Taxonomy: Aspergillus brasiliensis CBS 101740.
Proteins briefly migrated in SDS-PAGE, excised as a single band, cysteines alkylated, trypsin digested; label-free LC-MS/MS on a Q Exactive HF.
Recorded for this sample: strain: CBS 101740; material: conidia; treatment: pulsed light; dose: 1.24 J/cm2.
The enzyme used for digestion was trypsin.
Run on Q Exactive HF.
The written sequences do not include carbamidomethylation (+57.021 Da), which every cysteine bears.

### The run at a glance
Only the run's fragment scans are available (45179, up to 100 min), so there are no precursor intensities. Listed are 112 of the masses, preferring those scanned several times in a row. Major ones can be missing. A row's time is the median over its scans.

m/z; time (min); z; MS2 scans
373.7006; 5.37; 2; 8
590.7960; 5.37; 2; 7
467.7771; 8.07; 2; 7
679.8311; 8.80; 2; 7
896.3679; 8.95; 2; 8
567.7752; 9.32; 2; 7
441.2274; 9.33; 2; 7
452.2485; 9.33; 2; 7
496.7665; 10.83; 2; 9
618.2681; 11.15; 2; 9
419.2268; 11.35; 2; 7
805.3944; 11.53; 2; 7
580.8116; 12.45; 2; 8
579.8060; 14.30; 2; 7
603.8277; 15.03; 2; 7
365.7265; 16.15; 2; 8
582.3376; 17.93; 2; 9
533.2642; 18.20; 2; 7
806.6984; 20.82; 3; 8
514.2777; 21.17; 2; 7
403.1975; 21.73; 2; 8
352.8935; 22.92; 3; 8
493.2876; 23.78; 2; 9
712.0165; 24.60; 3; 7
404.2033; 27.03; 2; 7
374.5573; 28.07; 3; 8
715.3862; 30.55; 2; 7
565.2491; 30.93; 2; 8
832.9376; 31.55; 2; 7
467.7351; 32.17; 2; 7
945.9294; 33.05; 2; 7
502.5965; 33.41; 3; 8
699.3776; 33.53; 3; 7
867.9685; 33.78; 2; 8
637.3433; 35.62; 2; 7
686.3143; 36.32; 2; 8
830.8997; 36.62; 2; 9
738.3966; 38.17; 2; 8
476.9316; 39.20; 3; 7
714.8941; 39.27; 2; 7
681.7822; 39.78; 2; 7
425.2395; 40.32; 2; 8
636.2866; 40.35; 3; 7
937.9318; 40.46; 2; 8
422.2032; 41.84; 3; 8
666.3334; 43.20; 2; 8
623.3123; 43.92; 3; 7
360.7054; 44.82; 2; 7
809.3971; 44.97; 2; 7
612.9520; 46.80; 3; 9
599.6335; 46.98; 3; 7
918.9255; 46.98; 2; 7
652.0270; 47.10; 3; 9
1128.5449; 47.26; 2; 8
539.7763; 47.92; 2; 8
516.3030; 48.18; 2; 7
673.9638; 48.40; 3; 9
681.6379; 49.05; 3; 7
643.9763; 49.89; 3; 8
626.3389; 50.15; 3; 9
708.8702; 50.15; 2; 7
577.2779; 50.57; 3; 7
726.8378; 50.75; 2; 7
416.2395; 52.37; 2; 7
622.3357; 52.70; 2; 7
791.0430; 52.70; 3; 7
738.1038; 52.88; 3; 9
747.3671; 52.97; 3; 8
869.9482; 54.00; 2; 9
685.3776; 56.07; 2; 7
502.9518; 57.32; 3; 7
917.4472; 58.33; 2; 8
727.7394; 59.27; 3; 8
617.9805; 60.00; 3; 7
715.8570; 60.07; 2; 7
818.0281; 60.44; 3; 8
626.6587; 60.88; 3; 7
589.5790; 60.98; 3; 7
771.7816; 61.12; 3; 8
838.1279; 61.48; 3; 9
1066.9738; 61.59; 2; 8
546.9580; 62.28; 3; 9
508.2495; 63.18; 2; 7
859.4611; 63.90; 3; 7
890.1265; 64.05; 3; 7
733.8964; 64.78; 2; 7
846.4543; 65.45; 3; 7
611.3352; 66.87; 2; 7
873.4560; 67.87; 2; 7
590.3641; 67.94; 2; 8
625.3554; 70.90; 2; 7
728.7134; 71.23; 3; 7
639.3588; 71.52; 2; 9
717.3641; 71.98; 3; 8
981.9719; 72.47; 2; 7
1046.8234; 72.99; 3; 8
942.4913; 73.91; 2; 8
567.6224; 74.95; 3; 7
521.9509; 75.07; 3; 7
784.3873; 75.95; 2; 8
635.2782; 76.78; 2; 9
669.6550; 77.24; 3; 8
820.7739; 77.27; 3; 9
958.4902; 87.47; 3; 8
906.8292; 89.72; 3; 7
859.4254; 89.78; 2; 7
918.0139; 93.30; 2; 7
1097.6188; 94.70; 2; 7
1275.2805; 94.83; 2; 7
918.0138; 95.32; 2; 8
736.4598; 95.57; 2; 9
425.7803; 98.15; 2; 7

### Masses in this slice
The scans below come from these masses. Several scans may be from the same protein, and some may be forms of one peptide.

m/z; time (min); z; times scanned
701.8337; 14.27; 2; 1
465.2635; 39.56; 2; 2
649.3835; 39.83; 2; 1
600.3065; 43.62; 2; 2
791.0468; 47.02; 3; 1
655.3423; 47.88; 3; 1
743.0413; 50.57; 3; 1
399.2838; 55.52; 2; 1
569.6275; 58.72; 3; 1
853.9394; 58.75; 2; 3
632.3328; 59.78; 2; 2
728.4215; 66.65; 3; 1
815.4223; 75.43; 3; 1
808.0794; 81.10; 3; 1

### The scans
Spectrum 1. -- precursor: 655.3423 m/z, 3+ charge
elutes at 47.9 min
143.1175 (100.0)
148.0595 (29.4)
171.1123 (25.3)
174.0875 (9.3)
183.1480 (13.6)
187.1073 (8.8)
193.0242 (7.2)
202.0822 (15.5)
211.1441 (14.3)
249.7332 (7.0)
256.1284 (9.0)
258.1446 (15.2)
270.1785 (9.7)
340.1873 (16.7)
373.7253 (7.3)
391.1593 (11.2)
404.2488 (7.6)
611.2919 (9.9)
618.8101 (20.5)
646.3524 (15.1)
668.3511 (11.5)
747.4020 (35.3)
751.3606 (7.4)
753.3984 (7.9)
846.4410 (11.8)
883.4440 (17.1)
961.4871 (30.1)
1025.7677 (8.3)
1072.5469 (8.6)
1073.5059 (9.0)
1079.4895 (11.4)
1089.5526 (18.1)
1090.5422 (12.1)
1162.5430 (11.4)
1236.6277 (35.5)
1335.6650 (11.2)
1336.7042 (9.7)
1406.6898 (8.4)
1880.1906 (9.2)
Match: GINSSVAVFQDVTGNAKEK - 99%
Protein: Ketol-acid reductoisomerase, mitochondrial (ASPBRDRAFT_45871, A0A1L9UCW8)
Peak labels:
| m/z | ion |
|---|---|
| 143.12 | a2 |
| 171.11 | b2 |
| 174.09 | internal NS-CO |
| 187.11 | internal SV |
| 202.08 | internal NS |
| 258.14 | y2-H2O |
| 270.18 | internal VAV |
| 391.16 | internal FQD |
| 404.25 | y3 |
| 618.81 | y11^2 |
| 646.35 | y6 |
| 668.35 | y12^2 |
| 747.40 | y7 |
| 753.40 | y14^2 |
| 961.49 | y9 |
| 1072.55 | y10-NH3 |
| 1089.55 | y10 |
| 1236.63 | y11 |
| 1335.67 | y12 |

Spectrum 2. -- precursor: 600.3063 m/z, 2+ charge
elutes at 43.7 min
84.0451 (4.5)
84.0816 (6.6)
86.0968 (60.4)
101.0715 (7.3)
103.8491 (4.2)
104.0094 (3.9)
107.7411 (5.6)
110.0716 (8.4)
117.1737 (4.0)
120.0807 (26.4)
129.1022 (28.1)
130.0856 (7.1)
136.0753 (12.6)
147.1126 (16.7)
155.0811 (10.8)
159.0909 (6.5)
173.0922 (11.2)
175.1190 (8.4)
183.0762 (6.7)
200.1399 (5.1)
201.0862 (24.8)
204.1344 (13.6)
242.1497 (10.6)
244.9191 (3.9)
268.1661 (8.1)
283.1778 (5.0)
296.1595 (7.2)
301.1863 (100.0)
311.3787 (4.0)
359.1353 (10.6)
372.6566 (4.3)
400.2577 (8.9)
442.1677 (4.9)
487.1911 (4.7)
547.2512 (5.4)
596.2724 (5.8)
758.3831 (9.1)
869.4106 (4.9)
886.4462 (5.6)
Match: EAIQDGWVPGK - 99%
Protein: Ketol-acid reductoisomerase, mitochondrial (ASPBRDRAFT_45871, A0A1L9UCW8)
Peak labels:
| m/z | ion |
|---|---|
| 84.05 | immonium E-H2O |
| 84.08 | immonium K-NH3 |
| 86.10 | immonium L/I |
| 101.07 | immonium Q |
| 129.10 | y1-H2O |
| 130.09 | y1-NH3 |
| 147.11 | y1 |
| 155.08 | internal PG |
| 159.09 | immonium W |
| 173.09 | a2 |
| 183.08 | b2-H2O |
| 201.09 | b2 |
| 204.13 | y2 |
| 242.15 | internal IQ |
| 283.18 | y3-H2O |
| 296.16 | b3-H2O |
| 301.19 | y3 |
| 359.14 | internal DGW |
| 400.26 | y4 |
| 487.19 | internal QDGW |
| 596.27 | b6-H2O |
| 758.38 | y7 |
| 869.41 | y8-NH3 |
| 886.45 | y8 |

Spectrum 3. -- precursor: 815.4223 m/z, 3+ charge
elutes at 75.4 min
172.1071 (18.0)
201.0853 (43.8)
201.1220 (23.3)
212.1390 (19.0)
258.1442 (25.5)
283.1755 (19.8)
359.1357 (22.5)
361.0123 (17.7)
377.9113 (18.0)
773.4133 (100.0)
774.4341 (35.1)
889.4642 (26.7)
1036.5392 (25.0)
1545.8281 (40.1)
Match: EAIQDGWVPGKNLFDVTEAVQK - 60%
Protein: Ketol-acid reductoisomerase, mitochondrial (ASPBRDRAFT_45871, A0A1L9UCW8), if the peptide is right
Peak labels:
| m/z | ion |
|---|---|
| 201.09 | b2 |
| 201.12 | internal VT |
| 258.14 | y2-NH3 |
| 283.18 | internal PGK |
| 359.14 | internal DGW |
| 773.41 | y14^2 |
| 774.43 | y7 |
| 889.46 | y8 |
| 1036.54 | y9 |
| 1545.83 | y14 |

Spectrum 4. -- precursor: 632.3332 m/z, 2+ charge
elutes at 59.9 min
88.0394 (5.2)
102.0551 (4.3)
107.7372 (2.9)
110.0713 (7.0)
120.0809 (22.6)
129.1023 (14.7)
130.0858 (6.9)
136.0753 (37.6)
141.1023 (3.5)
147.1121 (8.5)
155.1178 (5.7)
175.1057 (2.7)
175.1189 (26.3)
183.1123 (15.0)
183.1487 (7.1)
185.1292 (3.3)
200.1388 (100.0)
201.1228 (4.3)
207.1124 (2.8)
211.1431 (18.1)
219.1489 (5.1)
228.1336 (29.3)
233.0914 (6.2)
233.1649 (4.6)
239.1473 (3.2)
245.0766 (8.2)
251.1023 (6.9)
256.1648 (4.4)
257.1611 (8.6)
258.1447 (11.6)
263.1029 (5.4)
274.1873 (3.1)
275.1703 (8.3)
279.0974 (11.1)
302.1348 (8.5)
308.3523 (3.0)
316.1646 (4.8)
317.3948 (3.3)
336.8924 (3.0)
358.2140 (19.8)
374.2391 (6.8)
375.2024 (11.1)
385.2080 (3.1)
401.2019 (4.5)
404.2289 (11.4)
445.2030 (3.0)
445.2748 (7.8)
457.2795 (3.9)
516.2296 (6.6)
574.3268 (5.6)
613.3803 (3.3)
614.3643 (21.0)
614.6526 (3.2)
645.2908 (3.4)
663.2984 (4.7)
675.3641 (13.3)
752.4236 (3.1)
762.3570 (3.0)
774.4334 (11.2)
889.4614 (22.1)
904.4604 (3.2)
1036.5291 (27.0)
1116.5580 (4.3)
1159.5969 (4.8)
Match: NLFDVTEAVQK - 99%
Protein: Ketol-acid reductoisomerase, mitochondrial (ASPBRDRAFT_45871, A0A1L9UCW8)
Peak labels:
| m/z | ion |
|---|---|
| 88.04 | immonium D |
| 102.06 | immonium E |
| 120.08 | immonium F |
| 129.10 | y1-H2O |
| 130.09 | y1-NH3 |
| 147.11 | y1 |
| 183.11 | internal VT-H2O |
| 200.14 | a2 |
| 201.12 | internal VT |
| 228.13 | b2 |
| 257.16 | y2-H2O |
| 258.14 | y2-NH3 |
| 263.10 | internal FD |
| 275.17 | y2 |
| 302.13 | internal TEA |
| 374.24 | y3 |
| 375.20 | b3 |
| 401.20 | internal VTEA |
| 445.27 | y4 |
| 675.36 | y6 |
| 774.43 | y7 |
| 889.46 | y8 |
| 1036.53 | y9 |

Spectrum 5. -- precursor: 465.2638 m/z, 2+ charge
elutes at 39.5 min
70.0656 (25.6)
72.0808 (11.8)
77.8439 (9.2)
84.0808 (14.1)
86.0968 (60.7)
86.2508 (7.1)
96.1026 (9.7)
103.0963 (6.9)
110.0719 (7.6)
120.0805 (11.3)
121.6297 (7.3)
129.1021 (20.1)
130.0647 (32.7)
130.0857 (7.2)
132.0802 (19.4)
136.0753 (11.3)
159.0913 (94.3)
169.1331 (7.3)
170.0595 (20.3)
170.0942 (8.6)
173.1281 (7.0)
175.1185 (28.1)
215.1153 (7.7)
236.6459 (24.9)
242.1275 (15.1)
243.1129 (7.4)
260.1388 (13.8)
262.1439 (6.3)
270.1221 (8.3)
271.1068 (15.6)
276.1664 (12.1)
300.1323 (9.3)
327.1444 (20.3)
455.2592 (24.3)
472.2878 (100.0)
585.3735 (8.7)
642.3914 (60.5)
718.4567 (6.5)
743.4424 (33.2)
Match: WTGIPVTR - 99%
Protein: Clp R domain-containing protein (ASPBRDRAFT_442369, A0A1L9URA5)
Peak labels:
| m/z | ion |
|---|---|
| 70.07 | immonium P |
| 72.08 | immonium V |
| 86.10 | immonium L/I |
| 159.09 | immonium W |
| 175.12 | y1 |
| 236.65 | y4^2 |
| 260.14 | a2 |
| 270.12 | b2-H2O |
| 276.17 | y2 |
| 327.14 | b3-H2O |
| 455.26 | y4-NH3 |
| 472.29 | y4 |
| 585.37 | y5 |
| 642.39 | y6 |
| 743.44 | y7 |

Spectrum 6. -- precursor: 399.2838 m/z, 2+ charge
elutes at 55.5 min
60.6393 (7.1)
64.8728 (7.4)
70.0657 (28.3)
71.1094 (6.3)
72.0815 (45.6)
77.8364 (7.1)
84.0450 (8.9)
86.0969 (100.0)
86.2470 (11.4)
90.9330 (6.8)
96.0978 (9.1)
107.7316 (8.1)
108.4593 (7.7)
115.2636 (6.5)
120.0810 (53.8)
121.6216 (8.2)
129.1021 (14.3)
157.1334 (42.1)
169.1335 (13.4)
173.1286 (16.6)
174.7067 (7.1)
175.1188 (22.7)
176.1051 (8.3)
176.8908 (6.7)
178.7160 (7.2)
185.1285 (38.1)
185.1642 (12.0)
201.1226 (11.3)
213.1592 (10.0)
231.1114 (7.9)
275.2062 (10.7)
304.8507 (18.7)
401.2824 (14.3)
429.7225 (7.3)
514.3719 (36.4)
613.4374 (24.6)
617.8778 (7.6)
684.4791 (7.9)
Match: LAVLILR - 98%
Protein: Clp R domain-containing protein (ASPBRDRAFT_442369, A0A1L9URA5)
Peak labels:
| m/z | ion |
|---|---|
| 72.08 | immonium V |
| 86.10 | immonium L/I |
| 157.13 | a2 |
| 175.12 | y1 |
| 185.13 | b2 |
| 185.16 | internal VL-CO |
| 213.16 | internal VL |
| 401.28 | y3 |
| 514.37 | y4 |
| 613.44 | y5 |
| 684.48 | y6 |

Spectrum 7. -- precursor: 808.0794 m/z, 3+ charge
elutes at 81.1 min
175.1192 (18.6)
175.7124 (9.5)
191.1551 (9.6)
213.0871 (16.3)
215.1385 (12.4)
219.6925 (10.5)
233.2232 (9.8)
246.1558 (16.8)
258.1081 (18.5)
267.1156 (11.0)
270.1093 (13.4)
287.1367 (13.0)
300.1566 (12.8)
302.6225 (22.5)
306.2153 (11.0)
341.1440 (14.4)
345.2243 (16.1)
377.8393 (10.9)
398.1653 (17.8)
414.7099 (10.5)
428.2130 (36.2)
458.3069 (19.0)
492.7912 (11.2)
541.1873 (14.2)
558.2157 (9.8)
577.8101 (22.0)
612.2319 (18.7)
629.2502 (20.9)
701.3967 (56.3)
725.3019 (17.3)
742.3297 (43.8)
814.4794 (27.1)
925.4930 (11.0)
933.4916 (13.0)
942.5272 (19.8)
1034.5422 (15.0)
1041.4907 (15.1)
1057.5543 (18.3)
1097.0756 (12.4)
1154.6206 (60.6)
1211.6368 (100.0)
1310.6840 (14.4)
Match: QGDAGEALLADAVGPDQINEIVAR - 99%
Protein: Clp R domain-containing protein (ASPBRDRAFT_442369, A0A1L9URA5)
Peak labels:
| m/z | ion |
|---|---|
| 175.12 | y1 |
| 213.09 | internal PD |
| 246.16 | y2 |
| 258.11 | internal AGE |
| 270.11 | internal GPD |
| 300.16 | internal LAD |
| 341.14 | internal PDQ |
| 345.22 | y3 |
| 398.17 | internal GPDQ |
| 458.31 | y4 |
| 541.19 | b6-NH3 |
| 558.22 | b6 |
| 577.81 | y10^2 |
| 612.23 | b7-NH3 |
| 629.25 | b7 |
| 701.40 | y6 |
| 725.30 | b8-NH3 |
| 742.33 | b8 |
| 814.48 | y7 |
| 942.53 | y8 |
| 1041.49 | b11 |
| 1057.55 | y9 |
| 1154.62 | y10 |
| 1211.64 | y11 |
| 1310.68 | y12 |

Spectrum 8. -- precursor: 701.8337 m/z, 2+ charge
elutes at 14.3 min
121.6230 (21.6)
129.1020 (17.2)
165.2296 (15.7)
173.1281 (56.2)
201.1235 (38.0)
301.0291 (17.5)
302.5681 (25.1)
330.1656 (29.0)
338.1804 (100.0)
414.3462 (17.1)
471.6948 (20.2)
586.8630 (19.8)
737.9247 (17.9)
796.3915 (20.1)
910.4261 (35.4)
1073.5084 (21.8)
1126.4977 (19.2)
Match: SLEYNSQKDYR - 99%
Protein: Ketol-acid reductoisomerase, mitochondrial (ASPBRDRAFT_45871, A0A1L9UCW8)
Peak labels:
| m/z | ion |
|---|---|
| 173.13 | a2 |
| 201.12 | b2 |
| 330.17 | b3 |
| 338.18 | y2 |
| 796.39 | y6 |
| 910.43 | y7 |
| 1073.51 | y8 |

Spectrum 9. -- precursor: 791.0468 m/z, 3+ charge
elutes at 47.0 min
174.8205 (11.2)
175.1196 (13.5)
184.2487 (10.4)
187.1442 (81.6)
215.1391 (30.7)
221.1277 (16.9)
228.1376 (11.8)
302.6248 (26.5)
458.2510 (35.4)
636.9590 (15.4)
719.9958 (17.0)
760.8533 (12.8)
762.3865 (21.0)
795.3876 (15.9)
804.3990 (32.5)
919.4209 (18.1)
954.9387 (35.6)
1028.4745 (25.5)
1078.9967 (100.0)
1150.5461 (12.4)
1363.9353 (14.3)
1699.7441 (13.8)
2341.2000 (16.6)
Match: TITFADDKETVYEREDWPR - 90%
Protein: Ketol-acid reductoisomerase, mitochondrial (ASPBRDRAFT_45871, A0A1L9UCW8)
Peak labels:
| m/z | ion |
|---|---|
| 175.12 | y1 |
| 187.14 | a2 |
| 215.14 | b2 |
| 458.25 | y3 |
| 795.39 | y12-H2O^2 |
| 804.40 | y12^2 |
| 919.42 | y14^2 |
| 954.94 | y15^2 |
| 1028.47 | y16^2 |
| 1079.00 | y17^2 |

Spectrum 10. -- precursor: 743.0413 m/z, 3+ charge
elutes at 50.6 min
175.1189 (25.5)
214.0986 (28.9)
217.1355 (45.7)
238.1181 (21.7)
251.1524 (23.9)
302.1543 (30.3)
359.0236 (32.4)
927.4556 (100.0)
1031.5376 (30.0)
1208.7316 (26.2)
Match: MIGAPPGYVGHDAGGQLTESLR at M+1 - 60%
Protein: Clp R domain-containing protein (ASPBRDRAFT_442369, A0A1L9URA5), if the peptide is right
Peak labels:
| m/z | ion |
|---|---|
| 175.12 | y1 |
| 217.14 | a2 |
| 302.15 | b3 |
| 927.46 | y18^2 |
| 1031.54 | y10 |

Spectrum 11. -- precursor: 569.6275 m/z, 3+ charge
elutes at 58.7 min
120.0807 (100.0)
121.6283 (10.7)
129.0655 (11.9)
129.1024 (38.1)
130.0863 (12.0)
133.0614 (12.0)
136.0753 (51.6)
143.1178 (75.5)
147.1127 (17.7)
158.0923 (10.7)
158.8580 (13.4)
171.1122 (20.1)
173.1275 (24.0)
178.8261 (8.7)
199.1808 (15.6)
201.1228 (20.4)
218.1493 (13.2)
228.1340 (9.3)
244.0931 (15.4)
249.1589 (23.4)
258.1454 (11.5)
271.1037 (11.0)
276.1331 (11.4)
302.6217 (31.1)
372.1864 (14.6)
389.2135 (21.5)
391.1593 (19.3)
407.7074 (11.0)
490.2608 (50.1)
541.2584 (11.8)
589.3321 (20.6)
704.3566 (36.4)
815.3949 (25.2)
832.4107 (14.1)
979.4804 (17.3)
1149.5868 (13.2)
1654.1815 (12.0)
Against scan 1, the neutral mass is about 257.14 Da lighter. Recurring here: scan 1's b2. Shifted by that mass: that scan's y6 to 389.21 (y4 here), y7 to 490.26 (y5 here), y9 to 704.36 (y7 here), y10 to 832.41 (y8 here), y11 to 979.48 (y9 here).
Match: GINSSVAVFQDVTGNAK - 99%
Protein: Ketol-acid reductoisomerase, mitochondrial (ASPBRDRAFT_45871, A0A1L9UCW8)
Peak labels:
| m/z | ion |
|---|---|
| 120.08 | immonium F |
| 129.10 | y1-H2O |
| 130.09 | y1-NH3 |
| 143.12 | a2 |
| 147.11 | y1 |
| 171.11 | b2 |
| 201.12 | y2-NH3 |
| 218.15 | y2 |
| 228.13 | internal IN |
| 244.09 | internal QD |
| 258.15 | internal SVA |
| 276.13 | internal FQ |
| 372.19 | b4 |
| 389.21 | y4 |
| 391.16 | internal FQD |
| 407.71 | y8-H2O^2 |
| 490.26 | y5 |
| 541.26 | b6-NH3 |
| 589.33 | y6 |
| 704.36 | y7 |
| 815.39 | y8-NH3 |
| 832.41 | y8 |
| 979.48 | y9 |
| 1149.59 | y11 |

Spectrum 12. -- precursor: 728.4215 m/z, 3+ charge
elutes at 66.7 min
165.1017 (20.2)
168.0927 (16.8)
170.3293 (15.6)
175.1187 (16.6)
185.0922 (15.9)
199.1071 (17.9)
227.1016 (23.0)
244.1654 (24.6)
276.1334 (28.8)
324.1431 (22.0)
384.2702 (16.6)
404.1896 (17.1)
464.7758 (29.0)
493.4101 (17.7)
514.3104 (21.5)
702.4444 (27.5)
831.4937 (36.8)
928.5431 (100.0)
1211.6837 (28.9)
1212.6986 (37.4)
Match: FQQVLVKEPSVPETISILR - 90%
Protein: Clp R domain-containing protein (ASPBRDRAFT_442369, A0A1L9URA5)
Peak labels:
| m/z | ion |
|---|---|
| 175.12 | y1 |
| 185.09 | internal PS |
| 199.11 | internal EP-CO |
| 227.10 | internal EP |
| 276.13 | b2 |
| 404.19 | b3 |
| 464.78 | y8^2 |
| 514.31 | y9^2 |
| 702.44 | y6 |
| 831.49 | y7 |
| 928.54 | y8 |
| 1211.68 | y11 |

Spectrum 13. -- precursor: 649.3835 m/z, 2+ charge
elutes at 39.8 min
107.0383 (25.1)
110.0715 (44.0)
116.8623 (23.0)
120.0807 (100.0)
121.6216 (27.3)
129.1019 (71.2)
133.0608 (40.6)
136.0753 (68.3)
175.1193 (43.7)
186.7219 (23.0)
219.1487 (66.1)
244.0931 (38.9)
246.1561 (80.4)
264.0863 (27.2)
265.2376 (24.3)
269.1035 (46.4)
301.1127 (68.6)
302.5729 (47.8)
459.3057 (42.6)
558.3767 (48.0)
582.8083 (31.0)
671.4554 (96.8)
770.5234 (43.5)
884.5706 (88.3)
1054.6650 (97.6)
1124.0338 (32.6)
Match: DQGLNVIVGVRK - 99%
Protein: Ketol-acid reductoisomerase, mitochondrial (ASPBRDRAFT_45871, A0A1L9UCW8)
Peak labels:
| m/z | ion |
|---|---|
| 129.10 | y1-H2O |
| 244.09 | b2 |
| 301.11 | b3 |
| 459.31 | y4 |
| 558.38 | y5 |
| 671.46 | y6 |
| 770.52 | y7 |
| 884.57 | y8 |
| 1054.67 | y10 |

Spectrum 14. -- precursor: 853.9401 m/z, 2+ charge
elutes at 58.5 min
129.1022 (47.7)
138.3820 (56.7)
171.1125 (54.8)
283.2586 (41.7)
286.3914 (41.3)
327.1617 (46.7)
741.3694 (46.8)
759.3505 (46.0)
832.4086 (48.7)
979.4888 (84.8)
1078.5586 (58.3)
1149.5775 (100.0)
Same neutral mass as scan 11, in a different charge state and at about the same time. Recurring here: scan 11's b2, y8, y9 and y11.
Match: GINSSVAVFQDVTGNAK - 90%
Protein: Ketol-acid reductoisomerase, mitochondrial (ASPBRDRAFT_45871, A0A1L9UCW8)
Peak labels:
| m/z | ion |
|---|---|
| 129.10 | y1-H2O |
| 171.11 | b2 |
| 832.41 | y8 |
| 979.49 | y9 |
| 1078.56 | y10 |
| 1149.58 | y11 |

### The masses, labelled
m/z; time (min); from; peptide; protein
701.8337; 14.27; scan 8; SLEYNSQKDYR; Ketol-acid reductoisomerase, mitochondrial (A0A1L9UCW8)
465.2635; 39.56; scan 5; WTGIPVTR; Clp R domain-containing protein (A0A1L9URA5)
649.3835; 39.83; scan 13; DQGLNVIVGVRK; Ketol-acid reductoisomerase, mitochondrial (A0A1L9UCW8)
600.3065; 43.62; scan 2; EAIQDGWVPGK; Ketol-acid reductoisomerase, mitochondrial (A0A1L9UCW8)
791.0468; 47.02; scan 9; TITFADDKETVYEREDWPR; Ketol-acid reductoisomerase, mitochondrial (A0A1L9UCW8)
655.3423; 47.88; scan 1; GINSSVAVFQDVTGNAKEK; Ketol-acid reductoisomerase, mitochondrial (A0A1L9UCW8)
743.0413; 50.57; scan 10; MIGAPPGYVGHDAGGQLTESLR at M+1 (uncertain); Clp R domain-containing protein (A0A1L9URA5), if the peptide is right
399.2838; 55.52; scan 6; LAVLILR; Clp R domain-containing protein (A0A1L9URA5)
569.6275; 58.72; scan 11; GINSSVAVFQDVTGNAK; Ketol-acid reductoisomerase, mitochondrial (A0A1L9UCW8)
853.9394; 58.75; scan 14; GINSSVAVFQDVTGNAK; Ketol-acid reductoisomerase, mitochondrial (A0A1L9UCW8)
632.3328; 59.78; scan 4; NLFDVTEAVQK; Ketol-acid reductoisomerase, mitochondrial (A0A1L9UCW8)
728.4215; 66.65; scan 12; FQQVLVKEPSVPETISILR; Clp R domain-containing protein (A0A1L9URA5)
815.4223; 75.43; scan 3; EAIQDGWVPGKNLFDVTEAVQK (uncertain); Ketol-acid reductoisomerase, mitochondrial (A0A1L9UCW8), if the peptide is right
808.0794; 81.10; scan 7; QGDAGEALLADAVGPDQINEIVAR; Clp R domain-containing protein (A0A1L9URA5)

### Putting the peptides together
- Scans 1, 2, 4, 8, 9, 11, 13 and 14: 7 peptides of Ketol-acid reductoisomerase, mitochondrial (ASPBRDRAFT_45871, A0A1L9UCW8). These scans cover residues 55-73, 103-114, 121-142, 217-235 and 360-370 of its 401 residues. Scan 3 may belong here too.
- Scans 5, 6, 7 and 12: 4 peptides of Clp R domain-containing protein (ASPBRDRAFT_442369, A0A1L9URA5). These scans cover residues 355-373, 553-584 and 866-872 of its 929 residues. Scan 10 may belong here too.